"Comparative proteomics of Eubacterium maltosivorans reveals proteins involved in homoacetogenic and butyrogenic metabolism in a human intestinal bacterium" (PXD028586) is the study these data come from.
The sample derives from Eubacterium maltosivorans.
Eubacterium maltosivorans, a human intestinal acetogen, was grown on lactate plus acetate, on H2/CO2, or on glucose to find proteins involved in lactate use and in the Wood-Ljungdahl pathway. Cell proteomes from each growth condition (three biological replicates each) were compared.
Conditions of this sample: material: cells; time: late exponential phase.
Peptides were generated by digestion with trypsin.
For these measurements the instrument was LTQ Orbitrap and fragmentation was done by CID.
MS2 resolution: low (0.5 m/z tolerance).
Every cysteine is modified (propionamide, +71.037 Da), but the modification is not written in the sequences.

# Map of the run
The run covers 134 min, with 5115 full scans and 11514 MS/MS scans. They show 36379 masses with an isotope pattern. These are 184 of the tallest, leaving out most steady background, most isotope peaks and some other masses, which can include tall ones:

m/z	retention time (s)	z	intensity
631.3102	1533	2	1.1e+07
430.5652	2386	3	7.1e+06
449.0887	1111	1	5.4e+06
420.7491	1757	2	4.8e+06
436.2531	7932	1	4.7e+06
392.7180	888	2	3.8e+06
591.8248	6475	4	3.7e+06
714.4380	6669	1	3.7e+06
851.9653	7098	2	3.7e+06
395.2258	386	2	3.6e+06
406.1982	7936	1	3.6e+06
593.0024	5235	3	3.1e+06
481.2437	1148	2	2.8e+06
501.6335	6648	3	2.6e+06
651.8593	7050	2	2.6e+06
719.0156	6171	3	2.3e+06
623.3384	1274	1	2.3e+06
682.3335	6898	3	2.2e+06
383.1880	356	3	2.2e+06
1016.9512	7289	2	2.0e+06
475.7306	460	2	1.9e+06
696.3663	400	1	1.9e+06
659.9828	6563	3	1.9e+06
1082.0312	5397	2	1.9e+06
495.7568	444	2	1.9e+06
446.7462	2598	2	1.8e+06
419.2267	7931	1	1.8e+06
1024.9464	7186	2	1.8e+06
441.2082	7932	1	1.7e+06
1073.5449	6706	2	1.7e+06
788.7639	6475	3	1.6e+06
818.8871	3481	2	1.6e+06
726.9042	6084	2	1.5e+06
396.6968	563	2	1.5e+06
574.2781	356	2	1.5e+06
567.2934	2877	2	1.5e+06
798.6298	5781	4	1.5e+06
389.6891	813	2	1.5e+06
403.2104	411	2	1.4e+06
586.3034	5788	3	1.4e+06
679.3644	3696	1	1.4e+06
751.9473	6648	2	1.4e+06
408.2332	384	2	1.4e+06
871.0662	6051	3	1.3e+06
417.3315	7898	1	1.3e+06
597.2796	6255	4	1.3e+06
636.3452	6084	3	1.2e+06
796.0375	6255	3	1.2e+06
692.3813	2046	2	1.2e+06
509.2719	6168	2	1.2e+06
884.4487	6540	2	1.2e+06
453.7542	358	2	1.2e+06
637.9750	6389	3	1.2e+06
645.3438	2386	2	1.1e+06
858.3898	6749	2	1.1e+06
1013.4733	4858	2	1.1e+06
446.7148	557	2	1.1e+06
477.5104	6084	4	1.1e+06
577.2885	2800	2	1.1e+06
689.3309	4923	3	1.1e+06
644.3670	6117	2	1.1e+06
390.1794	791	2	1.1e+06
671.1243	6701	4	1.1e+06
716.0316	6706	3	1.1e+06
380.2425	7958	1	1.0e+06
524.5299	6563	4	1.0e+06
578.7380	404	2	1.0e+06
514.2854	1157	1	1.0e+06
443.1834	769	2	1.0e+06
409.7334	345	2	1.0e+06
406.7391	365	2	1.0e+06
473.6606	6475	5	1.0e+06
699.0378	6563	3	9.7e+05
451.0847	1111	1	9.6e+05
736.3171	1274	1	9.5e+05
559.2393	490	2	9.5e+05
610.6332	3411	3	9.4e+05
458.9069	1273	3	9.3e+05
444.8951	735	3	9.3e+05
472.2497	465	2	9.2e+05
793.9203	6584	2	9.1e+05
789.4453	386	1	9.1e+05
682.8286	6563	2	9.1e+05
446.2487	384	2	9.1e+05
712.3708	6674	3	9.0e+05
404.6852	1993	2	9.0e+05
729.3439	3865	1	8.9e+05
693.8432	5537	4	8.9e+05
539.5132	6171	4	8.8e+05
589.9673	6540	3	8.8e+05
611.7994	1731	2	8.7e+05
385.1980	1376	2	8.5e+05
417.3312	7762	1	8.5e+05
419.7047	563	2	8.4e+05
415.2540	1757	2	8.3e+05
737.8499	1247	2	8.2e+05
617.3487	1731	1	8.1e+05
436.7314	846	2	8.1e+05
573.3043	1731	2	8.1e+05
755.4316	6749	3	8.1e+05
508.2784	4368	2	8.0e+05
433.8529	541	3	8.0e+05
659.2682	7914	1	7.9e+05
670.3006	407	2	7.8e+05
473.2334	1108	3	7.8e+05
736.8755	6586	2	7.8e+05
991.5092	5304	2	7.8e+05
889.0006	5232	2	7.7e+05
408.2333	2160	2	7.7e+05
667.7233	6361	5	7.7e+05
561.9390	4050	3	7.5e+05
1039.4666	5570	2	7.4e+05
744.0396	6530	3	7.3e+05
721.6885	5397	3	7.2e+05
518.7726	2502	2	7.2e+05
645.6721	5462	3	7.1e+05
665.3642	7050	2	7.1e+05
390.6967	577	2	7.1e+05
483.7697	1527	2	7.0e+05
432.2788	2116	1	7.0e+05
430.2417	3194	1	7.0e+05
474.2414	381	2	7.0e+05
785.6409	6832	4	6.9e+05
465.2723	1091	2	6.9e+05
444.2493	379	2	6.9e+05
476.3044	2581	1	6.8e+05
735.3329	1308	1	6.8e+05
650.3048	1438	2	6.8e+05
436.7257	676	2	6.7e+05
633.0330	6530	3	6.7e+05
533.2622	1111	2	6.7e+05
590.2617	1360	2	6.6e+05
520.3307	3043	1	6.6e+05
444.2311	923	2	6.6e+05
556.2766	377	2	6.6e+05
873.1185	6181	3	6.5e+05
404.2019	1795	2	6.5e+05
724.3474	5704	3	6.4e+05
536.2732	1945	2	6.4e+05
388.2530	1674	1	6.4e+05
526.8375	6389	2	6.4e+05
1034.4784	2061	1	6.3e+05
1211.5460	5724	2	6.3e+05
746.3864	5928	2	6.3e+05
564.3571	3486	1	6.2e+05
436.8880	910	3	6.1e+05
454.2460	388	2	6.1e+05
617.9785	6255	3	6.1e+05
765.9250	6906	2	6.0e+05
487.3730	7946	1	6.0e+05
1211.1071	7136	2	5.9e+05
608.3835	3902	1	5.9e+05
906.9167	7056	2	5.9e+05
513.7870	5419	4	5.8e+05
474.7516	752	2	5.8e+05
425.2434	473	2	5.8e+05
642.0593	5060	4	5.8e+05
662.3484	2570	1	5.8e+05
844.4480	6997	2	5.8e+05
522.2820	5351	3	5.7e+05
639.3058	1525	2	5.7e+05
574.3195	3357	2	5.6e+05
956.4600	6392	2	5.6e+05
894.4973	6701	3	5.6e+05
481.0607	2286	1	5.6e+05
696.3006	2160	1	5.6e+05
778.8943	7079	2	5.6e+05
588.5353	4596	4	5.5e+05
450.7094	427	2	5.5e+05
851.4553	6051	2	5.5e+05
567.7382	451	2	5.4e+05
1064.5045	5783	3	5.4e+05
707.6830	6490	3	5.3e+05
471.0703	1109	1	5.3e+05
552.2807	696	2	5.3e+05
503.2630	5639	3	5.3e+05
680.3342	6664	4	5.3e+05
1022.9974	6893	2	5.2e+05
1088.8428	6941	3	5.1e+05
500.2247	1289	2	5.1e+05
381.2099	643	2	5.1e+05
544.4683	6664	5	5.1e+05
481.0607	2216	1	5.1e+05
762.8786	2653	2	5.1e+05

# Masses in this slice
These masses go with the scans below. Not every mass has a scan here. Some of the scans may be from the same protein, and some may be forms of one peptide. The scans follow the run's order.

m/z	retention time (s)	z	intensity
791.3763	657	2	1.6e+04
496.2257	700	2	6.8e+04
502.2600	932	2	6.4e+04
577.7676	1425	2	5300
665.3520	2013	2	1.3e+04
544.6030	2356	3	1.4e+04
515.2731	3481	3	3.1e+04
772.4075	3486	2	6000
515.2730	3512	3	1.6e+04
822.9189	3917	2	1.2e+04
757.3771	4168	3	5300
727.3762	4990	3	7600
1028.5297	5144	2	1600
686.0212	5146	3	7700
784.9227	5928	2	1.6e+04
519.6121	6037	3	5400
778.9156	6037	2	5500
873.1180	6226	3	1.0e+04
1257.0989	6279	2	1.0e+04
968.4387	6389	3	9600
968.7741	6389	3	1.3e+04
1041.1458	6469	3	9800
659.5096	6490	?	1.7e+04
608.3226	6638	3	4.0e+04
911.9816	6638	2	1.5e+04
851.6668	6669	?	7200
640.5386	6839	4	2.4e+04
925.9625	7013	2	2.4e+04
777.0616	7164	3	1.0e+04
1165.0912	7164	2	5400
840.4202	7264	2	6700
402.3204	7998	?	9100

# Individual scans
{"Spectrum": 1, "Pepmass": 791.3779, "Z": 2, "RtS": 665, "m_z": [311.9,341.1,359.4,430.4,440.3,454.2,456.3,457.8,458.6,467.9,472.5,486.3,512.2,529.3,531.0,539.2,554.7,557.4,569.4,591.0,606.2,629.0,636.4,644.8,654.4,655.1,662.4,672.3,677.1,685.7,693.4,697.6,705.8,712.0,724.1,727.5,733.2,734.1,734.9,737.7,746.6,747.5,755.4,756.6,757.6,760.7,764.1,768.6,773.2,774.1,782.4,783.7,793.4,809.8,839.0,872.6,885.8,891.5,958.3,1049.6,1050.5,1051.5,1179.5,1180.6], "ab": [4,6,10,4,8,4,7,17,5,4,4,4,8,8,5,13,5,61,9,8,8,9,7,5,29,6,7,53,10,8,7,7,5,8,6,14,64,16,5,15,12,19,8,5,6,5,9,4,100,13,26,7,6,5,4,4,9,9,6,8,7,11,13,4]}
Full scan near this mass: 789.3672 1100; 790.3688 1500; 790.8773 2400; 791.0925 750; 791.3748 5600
Ion assignments: none
Peptide: no confident match

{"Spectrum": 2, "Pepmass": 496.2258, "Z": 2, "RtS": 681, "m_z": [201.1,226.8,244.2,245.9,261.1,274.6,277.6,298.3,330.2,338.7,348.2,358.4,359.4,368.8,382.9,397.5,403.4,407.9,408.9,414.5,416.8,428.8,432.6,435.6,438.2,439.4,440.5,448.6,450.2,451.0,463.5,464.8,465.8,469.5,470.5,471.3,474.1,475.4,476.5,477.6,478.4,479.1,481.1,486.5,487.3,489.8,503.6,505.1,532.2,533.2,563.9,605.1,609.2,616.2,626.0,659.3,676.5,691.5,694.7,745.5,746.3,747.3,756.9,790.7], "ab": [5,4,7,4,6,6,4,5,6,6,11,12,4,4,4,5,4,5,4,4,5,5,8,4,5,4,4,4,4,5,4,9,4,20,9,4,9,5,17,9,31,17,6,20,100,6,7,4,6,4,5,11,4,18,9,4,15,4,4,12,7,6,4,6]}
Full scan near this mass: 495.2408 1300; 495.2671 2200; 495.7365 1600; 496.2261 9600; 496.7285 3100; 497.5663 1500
Ion assignments:
ion	m/z
y3 +NPK	358.4
y3 isotope	359.4
Peptide: ENENFNPK
Match probability: 0.80
Other possibilities: none close

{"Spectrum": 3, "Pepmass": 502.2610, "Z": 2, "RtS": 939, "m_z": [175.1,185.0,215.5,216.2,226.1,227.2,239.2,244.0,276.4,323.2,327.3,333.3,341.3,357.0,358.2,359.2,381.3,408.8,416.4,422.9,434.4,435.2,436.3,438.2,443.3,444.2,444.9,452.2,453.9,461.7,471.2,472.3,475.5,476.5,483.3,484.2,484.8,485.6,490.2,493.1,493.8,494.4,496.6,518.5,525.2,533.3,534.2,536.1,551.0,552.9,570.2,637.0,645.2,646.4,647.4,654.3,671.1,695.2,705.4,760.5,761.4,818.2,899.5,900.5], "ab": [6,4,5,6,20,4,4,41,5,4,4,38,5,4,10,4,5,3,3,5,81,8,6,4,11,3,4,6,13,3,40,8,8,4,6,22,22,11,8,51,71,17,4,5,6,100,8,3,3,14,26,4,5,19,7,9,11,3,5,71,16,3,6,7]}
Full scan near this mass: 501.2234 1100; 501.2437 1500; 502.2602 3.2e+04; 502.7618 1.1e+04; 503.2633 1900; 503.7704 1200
Ion assignments:
ion	m/z
y1 +R	175.1
y3 +GT	333.3
y4 +T	434.4
y5 +V	533.3
y6 +L	646.4
y7 +N	760.5
b2 +NE	244.0
b3 +N	358.2
b4 +L	471.2
b5 +V	570.2
b6 +T	671.1
b2-H2O	226.1
b6-NH3	654.3
a2	216.2
a4	443.3
precursor-H2O++	493.1
y4 isotope	435.2
b4 isotope	472.3
y5 isotope	534.2
y6 isotope	647.4
y7 isotope	761.4
Peptide: NENLVTGTR
Match probability: 0.99
Other possibilities: none close

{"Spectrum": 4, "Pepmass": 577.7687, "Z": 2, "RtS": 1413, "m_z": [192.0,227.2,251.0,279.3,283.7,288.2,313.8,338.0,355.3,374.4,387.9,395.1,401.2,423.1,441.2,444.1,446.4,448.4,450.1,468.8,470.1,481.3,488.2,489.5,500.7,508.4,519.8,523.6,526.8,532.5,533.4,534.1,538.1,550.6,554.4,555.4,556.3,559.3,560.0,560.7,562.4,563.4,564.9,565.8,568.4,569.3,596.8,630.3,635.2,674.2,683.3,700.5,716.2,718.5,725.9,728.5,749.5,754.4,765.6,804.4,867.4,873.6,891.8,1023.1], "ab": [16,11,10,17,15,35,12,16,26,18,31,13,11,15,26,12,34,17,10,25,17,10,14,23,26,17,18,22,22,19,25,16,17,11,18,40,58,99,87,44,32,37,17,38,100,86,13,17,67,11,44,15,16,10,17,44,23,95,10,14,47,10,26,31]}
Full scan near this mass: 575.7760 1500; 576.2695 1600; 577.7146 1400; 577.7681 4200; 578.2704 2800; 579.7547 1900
Ion assignments:
ion	m/z
y2 +YR	338.0
y4 +DT	554.4
y5 +E	683.3
y6 +A	754.4
y7 +I	867.4
b3 +SAE	288.2
b4 +I	401.2
b7 +AED	716.2
Peptide: SAEIAEDTYR
Match probability: 0.99
Other possibilities: none close

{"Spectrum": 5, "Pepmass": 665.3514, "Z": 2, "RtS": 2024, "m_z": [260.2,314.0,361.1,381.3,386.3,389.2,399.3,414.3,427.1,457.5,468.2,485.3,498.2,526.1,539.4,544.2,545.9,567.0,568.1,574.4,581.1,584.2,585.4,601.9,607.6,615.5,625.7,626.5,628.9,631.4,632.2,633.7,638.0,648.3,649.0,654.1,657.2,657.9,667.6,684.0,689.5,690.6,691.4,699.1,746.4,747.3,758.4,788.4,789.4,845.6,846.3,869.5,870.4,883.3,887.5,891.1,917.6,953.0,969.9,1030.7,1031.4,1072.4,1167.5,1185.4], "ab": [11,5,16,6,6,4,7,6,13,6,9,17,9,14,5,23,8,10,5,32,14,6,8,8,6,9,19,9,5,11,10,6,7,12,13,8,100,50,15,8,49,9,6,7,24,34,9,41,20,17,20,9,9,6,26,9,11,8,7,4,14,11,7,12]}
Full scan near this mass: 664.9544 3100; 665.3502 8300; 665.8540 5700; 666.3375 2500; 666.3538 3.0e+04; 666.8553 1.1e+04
Ion assignments:
ion	m/z
y2 +LK	260.2
y3 +T	361.1
y6 +NGV	631.4
y7 +D	746.4
y8 +V	845.6
y10 +NA	1030.7
b5	485.3
b6 +V	584.2
b5-NH3	468.2
a4	386.3
precursor-NH3++	657.2
Peptide: VAENAVDNGVTLK
Match probability: 0.99
Other possibilities: none close

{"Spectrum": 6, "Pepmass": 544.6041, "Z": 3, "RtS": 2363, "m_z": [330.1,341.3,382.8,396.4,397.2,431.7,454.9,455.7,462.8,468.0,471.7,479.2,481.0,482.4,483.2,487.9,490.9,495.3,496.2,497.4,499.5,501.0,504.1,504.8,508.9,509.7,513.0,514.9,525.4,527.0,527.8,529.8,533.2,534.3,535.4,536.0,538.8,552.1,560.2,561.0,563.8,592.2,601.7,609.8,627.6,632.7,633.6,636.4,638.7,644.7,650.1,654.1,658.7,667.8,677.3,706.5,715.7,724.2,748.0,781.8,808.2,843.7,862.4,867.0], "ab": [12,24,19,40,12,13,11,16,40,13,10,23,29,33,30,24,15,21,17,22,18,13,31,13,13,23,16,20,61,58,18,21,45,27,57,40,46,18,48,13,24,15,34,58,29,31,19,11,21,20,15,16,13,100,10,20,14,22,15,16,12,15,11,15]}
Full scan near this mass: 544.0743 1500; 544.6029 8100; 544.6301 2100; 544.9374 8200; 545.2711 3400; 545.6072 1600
Ion assignments:
ion	m/z
y7	862.4
y7++	431.7
y9++ +KE	560.2
y10++ +V	609.8
y11++ +D	667.8
y12++ +I	724.2
b5-H2O	495.3
precursor-H2O+++	538.8
Peptide: QGIDVKENENFNPK
Match probability: 0.98
Other possibilities: none close

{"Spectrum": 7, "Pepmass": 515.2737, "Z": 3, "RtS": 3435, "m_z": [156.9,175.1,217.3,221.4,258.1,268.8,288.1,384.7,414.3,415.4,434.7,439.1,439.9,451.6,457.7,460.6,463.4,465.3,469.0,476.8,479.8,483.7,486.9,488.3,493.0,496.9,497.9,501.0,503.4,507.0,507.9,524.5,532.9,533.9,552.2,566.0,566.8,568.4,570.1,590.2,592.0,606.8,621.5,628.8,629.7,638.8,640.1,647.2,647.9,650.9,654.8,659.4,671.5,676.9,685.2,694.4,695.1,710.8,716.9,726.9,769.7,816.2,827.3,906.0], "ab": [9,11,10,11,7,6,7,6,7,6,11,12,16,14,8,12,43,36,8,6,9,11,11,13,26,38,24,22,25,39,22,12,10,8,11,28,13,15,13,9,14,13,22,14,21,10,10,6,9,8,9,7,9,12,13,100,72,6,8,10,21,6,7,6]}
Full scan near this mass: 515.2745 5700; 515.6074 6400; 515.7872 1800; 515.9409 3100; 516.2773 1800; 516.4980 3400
Ion assignments:
ion	m/z
y1 +R	175.1
y2 +L	288.1
y5 +KYD	694.4
y7++ +PE	460.6
y9++ +PL	566.0
y11+++ +EQ	463.4
b4	414.3
b11++	628.8
a3	258.1
Peptide: GVEQPLPEKYDLR
Match probability: 0.99
Other possibilities: none close

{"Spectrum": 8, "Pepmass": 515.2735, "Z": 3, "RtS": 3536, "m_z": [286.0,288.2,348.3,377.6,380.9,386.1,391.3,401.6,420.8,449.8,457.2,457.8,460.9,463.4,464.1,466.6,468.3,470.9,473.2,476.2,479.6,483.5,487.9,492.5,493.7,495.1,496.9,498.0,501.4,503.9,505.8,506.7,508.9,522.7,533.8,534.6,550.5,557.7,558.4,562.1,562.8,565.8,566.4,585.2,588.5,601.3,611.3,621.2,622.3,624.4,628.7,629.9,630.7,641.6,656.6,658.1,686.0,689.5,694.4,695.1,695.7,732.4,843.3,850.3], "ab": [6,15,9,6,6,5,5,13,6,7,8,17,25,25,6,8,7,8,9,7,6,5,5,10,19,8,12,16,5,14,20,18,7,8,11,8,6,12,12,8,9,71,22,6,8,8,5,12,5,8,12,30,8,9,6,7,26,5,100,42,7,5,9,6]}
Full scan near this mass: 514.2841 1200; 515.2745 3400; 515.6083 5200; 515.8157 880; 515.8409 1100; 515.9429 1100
Same precursor as scan 7, but 2 min later. Shared peaks include that scan's b11++, y2, y5, y7++, y9++ and y11+++.
Ion assignments:
ion	m/z
y2 +LR	288.2
y4 +YD	566.4
y5 +K	694.4
y7++ +PE	460.9
y9++ +PL	565.8
y10++ +Q	629.9
y11+++ +E	463.4
b6	624.4
b8 +PE	850.3
b11++ +KYD	628.7
Peptide: GVEQPLPEKYDLR
Match probability: 0.98
Other possibilities: none close

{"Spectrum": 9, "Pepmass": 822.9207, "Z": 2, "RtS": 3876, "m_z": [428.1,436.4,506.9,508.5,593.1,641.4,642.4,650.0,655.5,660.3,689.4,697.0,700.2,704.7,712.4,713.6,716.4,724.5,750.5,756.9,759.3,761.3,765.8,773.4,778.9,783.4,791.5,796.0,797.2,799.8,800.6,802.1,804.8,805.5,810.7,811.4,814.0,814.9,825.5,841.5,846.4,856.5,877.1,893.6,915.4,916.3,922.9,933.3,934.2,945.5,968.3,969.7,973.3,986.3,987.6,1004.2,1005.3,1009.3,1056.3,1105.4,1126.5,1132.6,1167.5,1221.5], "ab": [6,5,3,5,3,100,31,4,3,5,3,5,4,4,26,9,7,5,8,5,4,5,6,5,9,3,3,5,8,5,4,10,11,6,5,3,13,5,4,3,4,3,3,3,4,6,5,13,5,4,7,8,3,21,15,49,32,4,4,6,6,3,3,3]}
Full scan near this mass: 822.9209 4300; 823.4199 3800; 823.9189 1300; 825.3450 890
Ion assignments:
ion	m/z
y6	641.4
y7 +A	712.4
y8 +L	825.5
b10	933.3
b11 +A	1004.2
b10-H2O	915.4
b11-H2O	986.3
precursor-H2O++	814.0
y6 isotope	642.4
y7 isotope	713.6
b10 isotope	934.2
b11 isotope	1005.3
Peptide: LTAEGGGSFLAPPSQGR
Match probability: 0.60
Other possibilities: none close

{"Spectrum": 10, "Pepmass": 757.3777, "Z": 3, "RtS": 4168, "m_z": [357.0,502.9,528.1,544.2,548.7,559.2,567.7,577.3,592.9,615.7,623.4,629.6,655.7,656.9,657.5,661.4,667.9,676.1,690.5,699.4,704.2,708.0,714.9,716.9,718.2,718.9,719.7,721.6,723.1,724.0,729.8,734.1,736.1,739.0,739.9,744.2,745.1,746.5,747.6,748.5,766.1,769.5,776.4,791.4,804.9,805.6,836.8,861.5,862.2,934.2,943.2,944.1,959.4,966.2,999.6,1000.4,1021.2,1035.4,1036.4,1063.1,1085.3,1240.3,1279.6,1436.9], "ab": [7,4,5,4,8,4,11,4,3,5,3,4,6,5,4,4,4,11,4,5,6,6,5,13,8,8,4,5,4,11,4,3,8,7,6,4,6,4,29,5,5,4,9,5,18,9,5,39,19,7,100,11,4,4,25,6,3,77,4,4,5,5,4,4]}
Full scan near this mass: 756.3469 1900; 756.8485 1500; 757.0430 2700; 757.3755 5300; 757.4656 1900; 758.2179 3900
Ion assignments:
ion	m/z
y10++	567.7
y13++ +SSE	718.9
y14++ +G	747.6
y15++ +D	804.9
y16++ +L	861.5
y17++ +Y	943.2
y18++ +I	999.6
y19++ +A	1035.4
y20+++ +T	724.0
b6	661.4
b7 +D	776.4
Peptide: VTAIYLDGSSEPLSRDDTTTK with an M+1 precursor
Match probability: 0.99
Other possibilities: none close

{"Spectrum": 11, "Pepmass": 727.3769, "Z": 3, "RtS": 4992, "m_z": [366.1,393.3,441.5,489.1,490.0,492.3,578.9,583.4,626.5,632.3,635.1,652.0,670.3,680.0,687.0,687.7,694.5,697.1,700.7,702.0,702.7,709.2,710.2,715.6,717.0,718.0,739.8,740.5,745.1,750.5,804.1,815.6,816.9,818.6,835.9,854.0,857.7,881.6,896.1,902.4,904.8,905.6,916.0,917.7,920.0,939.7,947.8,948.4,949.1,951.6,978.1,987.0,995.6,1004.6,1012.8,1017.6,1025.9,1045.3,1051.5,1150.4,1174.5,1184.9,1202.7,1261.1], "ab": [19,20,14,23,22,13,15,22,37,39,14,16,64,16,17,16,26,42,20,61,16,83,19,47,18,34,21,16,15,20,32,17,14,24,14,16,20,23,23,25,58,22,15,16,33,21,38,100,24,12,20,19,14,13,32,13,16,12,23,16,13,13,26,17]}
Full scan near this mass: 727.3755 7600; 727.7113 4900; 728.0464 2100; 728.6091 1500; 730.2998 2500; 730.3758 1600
Ion assignments:
ion	m/z
y6	702.7
y7 +I	815.6
y12++	739.8
y14++ +TQ	854.0
y15++ +T	904.8
y16++ +S	948.4
y17++ +I	1004.6
y17+++	670.3
b8	818.6
b11 +RLD	1202.7
b18++	1017.6
Peptide: GDISTTQDRLDYIKENALK
Match probability: 0.99
Other possibilities: none close

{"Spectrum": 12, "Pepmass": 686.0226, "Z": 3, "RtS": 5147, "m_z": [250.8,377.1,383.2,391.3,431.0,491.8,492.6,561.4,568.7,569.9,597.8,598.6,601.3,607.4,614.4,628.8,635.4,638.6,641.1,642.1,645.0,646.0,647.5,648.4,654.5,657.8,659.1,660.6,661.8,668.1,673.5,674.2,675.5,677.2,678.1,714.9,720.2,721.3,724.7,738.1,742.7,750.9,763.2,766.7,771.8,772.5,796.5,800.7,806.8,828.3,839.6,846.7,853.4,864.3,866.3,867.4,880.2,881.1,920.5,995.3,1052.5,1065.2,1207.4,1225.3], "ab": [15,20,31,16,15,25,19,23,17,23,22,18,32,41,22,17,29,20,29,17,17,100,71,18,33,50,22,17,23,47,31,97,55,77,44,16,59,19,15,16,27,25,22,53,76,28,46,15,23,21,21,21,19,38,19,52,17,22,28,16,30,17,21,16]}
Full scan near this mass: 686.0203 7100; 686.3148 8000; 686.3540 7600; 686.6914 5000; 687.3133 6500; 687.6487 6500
Ion assignments:
ion	m/z
y5	561.4
y6 +L	674.2
y8++ +DA	431.0
y12++	657.8
y13++ +N	714.9
y14++ +N	771.8
y15++ +L	828.3
y16++ +A	864.3
y17++ +I	920.5
b8	839.6
b4-H2O	383.2
b12-H2O++	647.5
Peptide: ESIALNNPDKNDALDVLSK
Match probability: 0.99
Other possibilities: none close

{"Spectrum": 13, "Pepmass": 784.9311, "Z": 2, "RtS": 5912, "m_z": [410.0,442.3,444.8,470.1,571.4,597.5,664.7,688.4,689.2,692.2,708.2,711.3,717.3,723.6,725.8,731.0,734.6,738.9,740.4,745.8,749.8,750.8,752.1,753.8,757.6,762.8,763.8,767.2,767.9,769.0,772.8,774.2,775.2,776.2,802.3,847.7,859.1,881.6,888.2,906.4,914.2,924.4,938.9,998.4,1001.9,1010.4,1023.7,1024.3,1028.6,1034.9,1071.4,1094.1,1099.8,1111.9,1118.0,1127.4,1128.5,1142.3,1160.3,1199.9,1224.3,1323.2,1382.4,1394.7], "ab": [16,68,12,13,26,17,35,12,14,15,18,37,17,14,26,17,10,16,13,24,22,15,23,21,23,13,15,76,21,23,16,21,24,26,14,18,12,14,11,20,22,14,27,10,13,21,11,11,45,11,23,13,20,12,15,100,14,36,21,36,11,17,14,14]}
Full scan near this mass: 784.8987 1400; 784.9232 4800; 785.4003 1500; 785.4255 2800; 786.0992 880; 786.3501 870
Ion assignments:
ion	m/z
y4	442.3
y5 +E	571.4
y7 +PV	767.2
y9 +FN	1028.6
y10 +A	1099.8
b5	470.1
b7 +AF	688.4
b8 +N	802.3
b10 +PV	998.4
b11 +E	1127.4
b14 +PVA	1394.7
y8 or b9-H2O	881.6
precursor-H2O++	776.2
b11 isotope	1128.5
Peptide: GIEGIAFNPVEPVAR
Match probability: 0.90
Other possibilities: none close

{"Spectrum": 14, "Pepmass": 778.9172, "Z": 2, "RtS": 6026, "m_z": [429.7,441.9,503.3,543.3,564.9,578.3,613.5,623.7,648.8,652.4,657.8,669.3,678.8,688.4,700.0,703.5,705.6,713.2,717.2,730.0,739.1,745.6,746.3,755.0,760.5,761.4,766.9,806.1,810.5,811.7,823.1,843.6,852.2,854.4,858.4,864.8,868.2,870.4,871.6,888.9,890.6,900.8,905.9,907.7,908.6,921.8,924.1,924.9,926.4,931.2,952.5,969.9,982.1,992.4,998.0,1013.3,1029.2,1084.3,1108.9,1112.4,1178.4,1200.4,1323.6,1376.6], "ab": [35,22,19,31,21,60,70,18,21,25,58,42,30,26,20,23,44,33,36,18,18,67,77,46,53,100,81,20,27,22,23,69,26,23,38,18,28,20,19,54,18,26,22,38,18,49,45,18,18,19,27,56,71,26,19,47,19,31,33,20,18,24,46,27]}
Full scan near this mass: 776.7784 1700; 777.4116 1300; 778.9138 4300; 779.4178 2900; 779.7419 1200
Ion assignments:
ion	m/z
y7	688.4
b7	669.3
b10 +EAG	926.4
b14	1323.6
y9-H2O	870.4
b7-NH3	652.4
Peptide: DQAVAALEAGINVASK
Match probability: 0.90
Other possibilities: none close

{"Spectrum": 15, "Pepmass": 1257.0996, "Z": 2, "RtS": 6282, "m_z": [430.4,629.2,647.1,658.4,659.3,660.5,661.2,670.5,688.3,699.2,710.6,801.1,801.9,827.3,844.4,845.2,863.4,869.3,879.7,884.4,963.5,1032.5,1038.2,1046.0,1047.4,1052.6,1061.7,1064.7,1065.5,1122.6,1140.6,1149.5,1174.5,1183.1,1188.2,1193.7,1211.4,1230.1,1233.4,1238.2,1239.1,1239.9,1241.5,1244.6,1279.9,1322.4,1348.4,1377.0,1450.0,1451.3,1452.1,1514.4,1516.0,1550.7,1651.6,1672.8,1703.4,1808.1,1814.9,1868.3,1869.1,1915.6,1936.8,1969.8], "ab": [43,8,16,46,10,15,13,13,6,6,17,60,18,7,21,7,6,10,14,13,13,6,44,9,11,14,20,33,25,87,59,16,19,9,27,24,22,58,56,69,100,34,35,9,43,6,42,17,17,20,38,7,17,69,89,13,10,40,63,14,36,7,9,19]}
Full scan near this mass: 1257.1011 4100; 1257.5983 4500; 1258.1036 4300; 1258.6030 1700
Ion assignments:
ion	m/z
y6	688.3
y7 +I	801.1
y11	1233.4
y12 +D	1348.4
y14 +TT	1550.7
y15 +T	1651.6
y16 +Y	1814.9
y17 +T	1915.6
y21++	1149.5
b7	699.2
b9 +YT	963.5
b8-H2O	844.4
b10-NH3	1047.4
b18-H2O	1936.8
Peptide: NTPVADTYTTTDGDFIIEESPVK
Match probability: 0.99
Other possibilities: none close

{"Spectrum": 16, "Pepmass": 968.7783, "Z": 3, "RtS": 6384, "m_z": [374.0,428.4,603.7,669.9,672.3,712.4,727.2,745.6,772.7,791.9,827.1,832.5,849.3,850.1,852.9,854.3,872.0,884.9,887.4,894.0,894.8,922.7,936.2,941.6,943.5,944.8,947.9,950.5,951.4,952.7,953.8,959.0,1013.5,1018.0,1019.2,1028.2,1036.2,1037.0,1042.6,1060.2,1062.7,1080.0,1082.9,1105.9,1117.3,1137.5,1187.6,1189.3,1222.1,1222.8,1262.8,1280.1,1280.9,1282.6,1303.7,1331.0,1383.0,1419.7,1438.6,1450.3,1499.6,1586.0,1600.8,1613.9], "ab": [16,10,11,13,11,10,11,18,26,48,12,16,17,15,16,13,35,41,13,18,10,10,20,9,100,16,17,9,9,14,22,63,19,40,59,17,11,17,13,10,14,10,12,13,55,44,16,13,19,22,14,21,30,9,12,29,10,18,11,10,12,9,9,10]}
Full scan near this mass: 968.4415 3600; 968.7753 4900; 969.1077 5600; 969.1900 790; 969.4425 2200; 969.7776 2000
Ion assignments:
ion	m/z
y8	832.5
y9 +W	1018.0
y10 +V	1117.3
y11 +W	1303.7
y23++	1262.8
b16++	894.0
b17++ +V	943.5
b19++ +WS	1080.0
b20++ +D	1137.5
b22++ +VA	1222.8
b23++ +D	1280.1
y7-H2O	727.2
b15-H2O++	791.9
b16-H2O++	884.9
y24++ or b24++	1331.0
Peptide: IEHGQSYVGAEEDGQWVWSDVADTPK with an M+1 precursor
Match probability: 0.90
Other possibilities: none close

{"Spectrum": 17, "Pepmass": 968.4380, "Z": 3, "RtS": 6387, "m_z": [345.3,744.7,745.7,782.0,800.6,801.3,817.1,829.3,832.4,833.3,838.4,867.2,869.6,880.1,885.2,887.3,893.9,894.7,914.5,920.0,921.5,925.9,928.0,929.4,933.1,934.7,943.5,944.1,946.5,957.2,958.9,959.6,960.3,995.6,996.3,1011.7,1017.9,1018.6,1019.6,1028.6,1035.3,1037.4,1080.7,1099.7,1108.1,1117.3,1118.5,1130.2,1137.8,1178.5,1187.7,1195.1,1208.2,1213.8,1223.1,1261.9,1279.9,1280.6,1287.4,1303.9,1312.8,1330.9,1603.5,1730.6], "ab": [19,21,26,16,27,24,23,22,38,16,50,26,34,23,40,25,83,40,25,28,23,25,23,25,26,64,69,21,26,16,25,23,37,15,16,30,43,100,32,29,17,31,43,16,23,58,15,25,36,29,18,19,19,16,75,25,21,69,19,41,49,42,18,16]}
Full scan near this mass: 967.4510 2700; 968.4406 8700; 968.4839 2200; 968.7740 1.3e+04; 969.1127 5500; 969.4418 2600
Ion assignments:
ion	m/z
y3 +TPK	345.3
y8	832.4
y9 +W	1018.6
y10 +V	1117.3
y11 +W	1303.9
y15++	867.2
y18++ +GAE	995.6
b8	914.5
b15++	801.3
b16++ +W	893.9
b17++ +V	943.5
b20++ +WSD	1137.8
b23++ +VAD	1279.9
b24++ +T	1330.9
y10-H2O	1099.7
b16-H2O++	885.2
b17-H2O++	934.7
b22-H2O++	1213.8
y8 isotope	833.3
y9 isotope	1019.6
y10 isotope	1118.5
Peptide: IEHGQSYVGAEEDGQWVWSDVADTPK
Match probability: 0.90
Other possibilities: none close

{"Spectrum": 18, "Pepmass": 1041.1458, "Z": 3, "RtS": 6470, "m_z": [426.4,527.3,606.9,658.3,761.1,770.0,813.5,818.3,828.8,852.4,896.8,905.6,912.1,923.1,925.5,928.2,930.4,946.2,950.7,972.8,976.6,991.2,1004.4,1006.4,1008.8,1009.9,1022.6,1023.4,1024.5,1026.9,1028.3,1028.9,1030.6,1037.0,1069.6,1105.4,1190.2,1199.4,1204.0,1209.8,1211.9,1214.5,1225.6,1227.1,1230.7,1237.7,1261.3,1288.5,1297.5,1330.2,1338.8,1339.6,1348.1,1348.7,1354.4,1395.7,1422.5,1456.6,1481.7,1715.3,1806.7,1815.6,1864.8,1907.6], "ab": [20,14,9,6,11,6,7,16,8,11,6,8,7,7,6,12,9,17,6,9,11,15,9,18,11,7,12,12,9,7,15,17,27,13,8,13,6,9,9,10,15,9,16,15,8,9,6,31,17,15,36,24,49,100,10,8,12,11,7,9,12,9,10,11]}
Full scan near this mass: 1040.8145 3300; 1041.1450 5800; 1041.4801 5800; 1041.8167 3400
Ion assignments:
ion	m/z
y4	426.4
y5 +T	527.3
y9	976.6
y10 +E	1105.4
y22++	1199.4
b10	1023.4
b17++	930.4
b19++ +GV	1008.8
b22++ +ENF	1204.0
b24++ +ST	1297.5
b25++ +T	1348.1
y22-H2O++	1190.2
b10-NH3	1006.4
b24-H2O++	1288.5
b10 isotope	1024.5
Peptide: NASANHEVSIVGWDDTYGVENFSTTPPGR with an M+1 precursor
Match probability: 0.50
Other possibilities: N[+0.9840]ASANHEVSIVGWDDTYGVENFSTTPPGR (0.20); NASAN[+0.9840]HEVSIVGWDDTYGVENFSTTPPGR (0.20)

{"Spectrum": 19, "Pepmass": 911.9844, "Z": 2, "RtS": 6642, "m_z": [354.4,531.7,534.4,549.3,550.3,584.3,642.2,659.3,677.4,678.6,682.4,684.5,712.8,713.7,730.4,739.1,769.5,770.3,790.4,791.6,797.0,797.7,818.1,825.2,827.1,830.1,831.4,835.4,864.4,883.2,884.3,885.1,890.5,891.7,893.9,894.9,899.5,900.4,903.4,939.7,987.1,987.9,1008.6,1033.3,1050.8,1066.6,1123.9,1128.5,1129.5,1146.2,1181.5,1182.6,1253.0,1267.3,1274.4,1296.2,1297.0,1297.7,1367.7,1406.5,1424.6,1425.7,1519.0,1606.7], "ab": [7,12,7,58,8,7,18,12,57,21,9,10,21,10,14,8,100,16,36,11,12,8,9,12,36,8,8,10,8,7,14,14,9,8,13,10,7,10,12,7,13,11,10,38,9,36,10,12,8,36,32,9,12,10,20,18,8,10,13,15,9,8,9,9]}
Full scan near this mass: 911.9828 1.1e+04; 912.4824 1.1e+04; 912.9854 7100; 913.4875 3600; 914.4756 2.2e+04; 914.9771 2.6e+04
Ion assignments:
ion	m/z
y5	549.3
y6 +K	677.4
y7 +I	790.4
y8 +L	903.4
y9 +Y	1066.6
y10 +D	1181.5
y12 +AD	1367.7
y12++	684.5
y13 +G	1424.6
y13++	712.8
y14++ +L	769.5
y15++ +D	827.1
y16++ +L	883.2
b7	642.2
b10 +DYL	1033.3
b11 +I	1146.2
b12 +K	1274.4
y6-H2O	659.3
b8-H2O	739.1
b11-H2O	1128.5
y5 isotope	550.3
b11-H2O isotope	1129.5
y10 isotope	1182.6
y13 isotope	1425.7
Peptide: GLDLGADDYLIKPFSAK
Match probability: 0.99
Other possibilities: none close

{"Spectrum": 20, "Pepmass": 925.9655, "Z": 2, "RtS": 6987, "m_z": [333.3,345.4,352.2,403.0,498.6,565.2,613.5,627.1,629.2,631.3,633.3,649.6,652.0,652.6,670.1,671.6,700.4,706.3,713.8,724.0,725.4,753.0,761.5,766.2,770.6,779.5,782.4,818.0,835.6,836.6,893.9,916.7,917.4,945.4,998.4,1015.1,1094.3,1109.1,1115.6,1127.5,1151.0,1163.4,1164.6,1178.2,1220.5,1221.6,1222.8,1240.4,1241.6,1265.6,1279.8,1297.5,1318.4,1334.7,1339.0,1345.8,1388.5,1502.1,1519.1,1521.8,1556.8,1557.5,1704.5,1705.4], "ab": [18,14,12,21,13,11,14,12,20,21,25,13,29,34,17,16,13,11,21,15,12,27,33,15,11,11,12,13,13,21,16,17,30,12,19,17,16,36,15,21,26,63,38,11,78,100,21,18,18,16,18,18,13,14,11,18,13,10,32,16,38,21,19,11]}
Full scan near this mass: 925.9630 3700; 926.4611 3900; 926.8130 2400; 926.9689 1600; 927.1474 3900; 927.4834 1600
Ion assignments:
ion	m/z
y3 +GEK	333.3
y7	836.6
y10 +PMV	1163.4
y11 +G	1220.5
y14++ +TEI	782.4
b6	631.3
b7-H2O	670.1
b12-H2O	1240.4
b12-NH3	1241.6
b13-NH3	1388.5
y10 isotope	1164.6
Peptide: STVTEIGPMVQDFIGEK
Match probability: 0.80
Other possibilities: none close

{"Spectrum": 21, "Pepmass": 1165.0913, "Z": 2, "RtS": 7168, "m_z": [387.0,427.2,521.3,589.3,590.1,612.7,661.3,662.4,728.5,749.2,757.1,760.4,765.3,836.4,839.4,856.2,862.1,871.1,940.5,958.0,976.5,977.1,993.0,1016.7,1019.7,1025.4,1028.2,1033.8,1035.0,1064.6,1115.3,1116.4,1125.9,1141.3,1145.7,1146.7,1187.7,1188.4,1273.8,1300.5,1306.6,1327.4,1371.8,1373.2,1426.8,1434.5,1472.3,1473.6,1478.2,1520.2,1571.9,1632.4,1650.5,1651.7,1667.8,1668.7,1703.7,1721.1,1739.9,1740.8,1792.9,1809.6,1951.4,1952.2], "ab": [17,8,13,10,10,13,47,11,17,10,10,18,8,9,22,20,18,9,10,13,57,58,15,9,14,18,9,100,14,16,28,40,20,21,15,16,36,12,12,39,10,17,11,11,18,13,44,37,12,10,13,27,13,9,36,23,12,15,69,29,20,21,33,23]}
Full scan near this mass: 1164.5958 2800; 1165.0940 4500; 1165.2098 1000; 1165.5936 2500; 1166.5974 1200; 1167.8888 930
Ion assignments:
ion	m/z
y5	590.1
y6 +A	661.3
y7 +V	760.4
y10 +DQL	1116.4
y11 +A	1187.7
y12 +L	1300.5
y13 +A	1371.8
y14 +T	1472.3
y15 +V	1571.9
y17 +PA	1739.9
y19++ +PD	976.5
y20++ +N	1033.8
b5	589.3
b7 +PA	757.1
b8 +V	856.2
b10 +TA	1028.2
b11 +L	1141.3
b13 +AD	1327.4
b16 +QLV	1667.8
b18 +AA	1809.6
y3-H2O	387.0
b8-NH3	839.4
b9-NH3	940.5
b18-NH3	1792.9
y6 isotope	662.4
b16 isotope	1668.7
y17 isotope	1740.8
Peptide: VYNPDPAVTALADQLVAANEEK with an M+1 precursor
Match probability: 0.99
Other possibilities: none close

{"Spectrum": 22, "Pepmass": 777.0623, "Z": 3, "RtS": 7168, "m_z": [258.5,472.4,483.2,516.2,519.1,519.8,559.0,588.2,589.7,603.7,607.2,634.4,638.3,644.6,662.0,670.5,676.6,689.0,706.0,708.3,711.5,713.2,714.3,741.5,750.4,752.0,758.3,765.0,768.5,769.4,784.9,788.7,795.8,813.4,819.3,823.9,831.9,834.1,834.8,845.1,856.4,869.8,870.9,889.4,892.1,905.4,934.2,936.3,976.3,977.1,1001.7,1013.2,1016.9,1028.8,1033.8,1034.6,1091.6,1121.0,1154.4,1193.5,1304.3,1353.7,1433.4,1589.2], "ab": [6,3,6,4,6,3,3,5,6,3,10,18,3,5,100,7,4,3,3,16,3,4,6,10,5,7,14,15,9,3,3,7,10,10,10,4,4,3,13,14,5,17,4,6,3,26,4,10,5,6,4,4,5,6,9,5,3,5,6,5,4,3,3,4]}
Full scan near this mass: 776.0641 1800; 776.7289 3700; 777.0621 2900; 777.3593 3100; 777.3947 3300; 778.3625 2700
Ion assignments:
ion	m/z
y4	519.1
y9	1001.7
y10++ +D	559.0
y20++	1033.8
b12++	607.2
b15++ +DQL	784.9
b16++ +V	834.8
b17++ +A	869.8
b18++ +A	905.4
b21++ +NEE	1091.6
y13-H2O	1353.7
Peptide: VYNPDPAVTALADQLVAANEEK with an M+1 precursor
Match probability: 0.85
Other possibilities: VYNPDPAVTALADQLVAAN[+0.9840]EEK (0.05)

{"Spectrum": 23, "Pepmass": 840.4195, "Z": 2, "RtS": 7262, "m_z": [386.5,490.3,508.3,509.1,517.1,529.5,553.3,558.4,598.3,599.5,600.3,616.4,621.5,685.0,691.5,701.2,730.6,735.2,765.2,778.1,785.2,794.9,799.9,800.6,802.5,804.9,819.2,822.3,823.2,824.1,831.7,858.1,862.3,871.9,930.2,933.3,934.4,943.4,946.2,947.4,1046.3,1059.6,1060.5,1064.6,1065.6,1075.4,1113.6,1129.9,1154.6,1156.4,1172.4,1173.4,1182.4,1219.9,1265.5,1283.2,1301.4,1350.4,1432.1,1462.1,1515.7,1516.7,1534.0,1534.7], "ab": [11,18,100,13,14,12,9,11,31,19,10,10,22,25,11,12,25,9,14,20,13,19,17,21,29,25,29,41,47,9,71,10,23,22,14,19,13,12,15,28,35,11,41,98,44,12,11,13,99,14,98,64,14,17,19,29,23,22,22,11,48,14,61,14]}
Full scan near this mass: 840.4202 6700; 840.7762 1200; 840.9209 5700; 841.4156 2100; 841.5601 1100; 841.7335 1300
Ion assignments:
ion	m/z
y4	508.3
y5 +L	621.5
y7 +QI	862.3
y9 +MA	1064.6
y14++	804.9
b5	517.1
b6 +V	616.4
b10	1059.6
b11 +L	1172.4
y4-H2O	490.3
b6-H2O	598.3
b11-H2O	1154.6
b14-H2O	1515.7
precursor-H2O++	831.7
y4 isotope	509.1
y9 isotope	1065.6
b11 isotope	1173.4
Peptide: ANTETVMAQILEMTK
Match probability: 0.99
Other possibilities: none close

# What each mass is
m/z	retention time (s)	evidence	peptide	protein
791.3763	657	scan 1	unlabelled	-
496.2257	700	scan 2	ENENFNPK (uncertain)	FAD/NAD(P)-binding oxidoreductase (A0A4P9C7A4), if the peptide is right
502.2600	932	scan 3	NENLVTGTR	Peptidase C1A papain C-terminal domain-containing protein (A0A4P9C765)
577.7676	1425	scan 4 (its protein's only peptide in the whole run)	SAEIAEDTYR	Acyl-ACP thioesterase (A0A4P9CAX0) (rests on one peptide)
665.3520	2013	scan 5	VAENAVDNGVTLK	FAD/NAD(P)-binding oxidoreductase (A0A4P9C7A4)
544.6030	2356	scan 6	QGIDVKENENFNPK	FAD/NAD(P)-binding oxidoreductase (A0A4P9C7A4)
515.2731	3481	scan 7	GVEQPLPEKYDLR	Peptidase C1A papain C-terminal domain-containing protein (A0A4P9C765)
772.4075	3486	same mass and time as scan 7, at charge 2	GVEQPLPEKYDLR	Peptidase C1A papain C-terminal domain-containing protein (A0A4P9C765)
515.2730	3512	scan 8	GVEQPLPEKYDLR	Peptidase C1A papain C-terminal domain-containing protein (A0A4P9C765)
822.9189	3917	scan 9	LTAEGGGSFLAPPSQGR (uncertain)	Bifunctional metallophosphatase/5'-nucleotidase (A0A4P9CBG0), if the peptide is right
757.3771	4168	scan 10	VTAIYLDGSSEPLSRDDTTTK with an M+1 precursor	Bifunctional metallophosphatase/5'-nucleotidase (A0A4P9CBG0)
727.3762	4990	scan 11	GDISTTQDRLDYIKENALK	FAD/NAD(P)-binding oxidoreductase (A0A4P9C7A4)
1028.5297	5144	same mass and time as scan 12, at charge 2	ESIALNNPDKNDALDVLSK	cobT
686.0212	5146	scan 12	ESIALNNPDKNDALDVLSK	cobT
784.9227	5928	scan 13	GIEGIAFNPVEPVAR	Bifunctional metallophosphatase/5'-nucleotidase (A0A4P9CBG0)
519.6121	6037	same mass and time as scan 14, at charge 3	DQAVAALEAGINVASK	cobT
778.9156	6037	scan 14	DQAVAALEAGINVASK	cobT
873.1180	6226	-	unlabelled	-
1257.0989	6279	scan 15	NTPVADTYTTTDGDFIIEESPVK	FAD/NAD(P)-binding oxidoreductase (A0A4P9C7A4)
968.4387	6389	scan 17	IEHGQSYVGAEEDGQWVWSDVADTPK	Peptidase C1A papain C-terminal domain-containing protein (A0A4P9C765)
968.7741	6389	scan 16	IEHGQSYVGAEEDGQWVWSDVADTPK with an M+1 precursor	Peptidase C1A papain C-terminal domain-containing protein (A0A4P9C765)
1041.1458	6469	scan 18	NASANHEVSIVGWDDTYGVENFSTTPPGR with an M+1 precursor (uncertain)	Peptidase C1A papain C-terminal domain-containing protein (A0A4P9C765)
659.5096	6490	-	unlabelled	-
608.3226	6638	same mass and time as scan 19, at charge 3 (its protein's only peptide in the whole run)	GLDLGADDYLIKPFSAK	Stage 0 sporulation protein A homolog (A0A4P9C3X5) (rests on one peptide)
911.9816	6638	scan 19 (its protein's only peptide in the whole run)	GLDLGADDYLIKPFSAK	Stage 0 sporulation protein A homolog (A0A4P9C3X5) (rests on one peptide)
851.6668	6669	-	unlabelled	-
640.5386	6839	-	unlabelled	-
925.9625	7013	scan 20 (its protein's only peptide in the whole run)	STVTEIGPMVQDFIGEK (uncertain)	PTS sorbitol transporter subunit IIA (A0A4P9CCE8), if the peptide is right (rests on one peptide)
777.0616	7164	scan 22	VYNPDPAVTALADQLVAANEEK with an M+1 precursor	Bifunctional metallophosphatase/5'-nucleotidase (A0A4P9CBG0)
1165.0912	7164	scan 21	VYNPDPAVTALADQLVAANEEK with an M+1 precursor	Bifunctional metallophosphatase/5'-nucleotidase (A0A4P9CBG0)
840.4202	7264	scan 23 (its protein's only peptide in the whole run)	ANTETVMAQILEMTK	(2Fe-2S) ferredoxin domain-containing protein (A0A2A5TA15) (rests on one peptide)
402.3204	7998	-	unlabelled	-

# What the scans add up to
- Scans 3, 7, 8, 16, 17 and 18: 4 peptides of Peptidase C1A papain C-terminal domain-containing protein (CPZ25_008075, A0A4P9C765). These scans cover residues 76-97, 295-323 and 515-540 of its 870 residues.
- Scans 5, 6, 11 and 15: 4 peptides of FAD/NAD(P)-binding oxidoreductase (CPZ25_007855, A0A4P9C7A4). These scans cover residues 155-167, 273-291, 312-334 and 369-382 of its 495 residues. Scan 2 may belong here too.
- Scans 10, 13, 21 and 22: 3 peptides of Bifunctional metallophosphatase/5'-nucleotidase (CPZ25_017185, A0A4P9CBG0). These scans cover residues 232-246, 351-372 and 532-552 of its 769 residues. Scan 9 may belong here too.
- Scans 12 and 14: 2 peptides of Nicotinate-nucleotide--dimethylbenzimidazole phosphoribosyltransferase (cobT, A0A4P9C8Q3). These scans cover residues 152-167 and 226-244 of its 358 residues.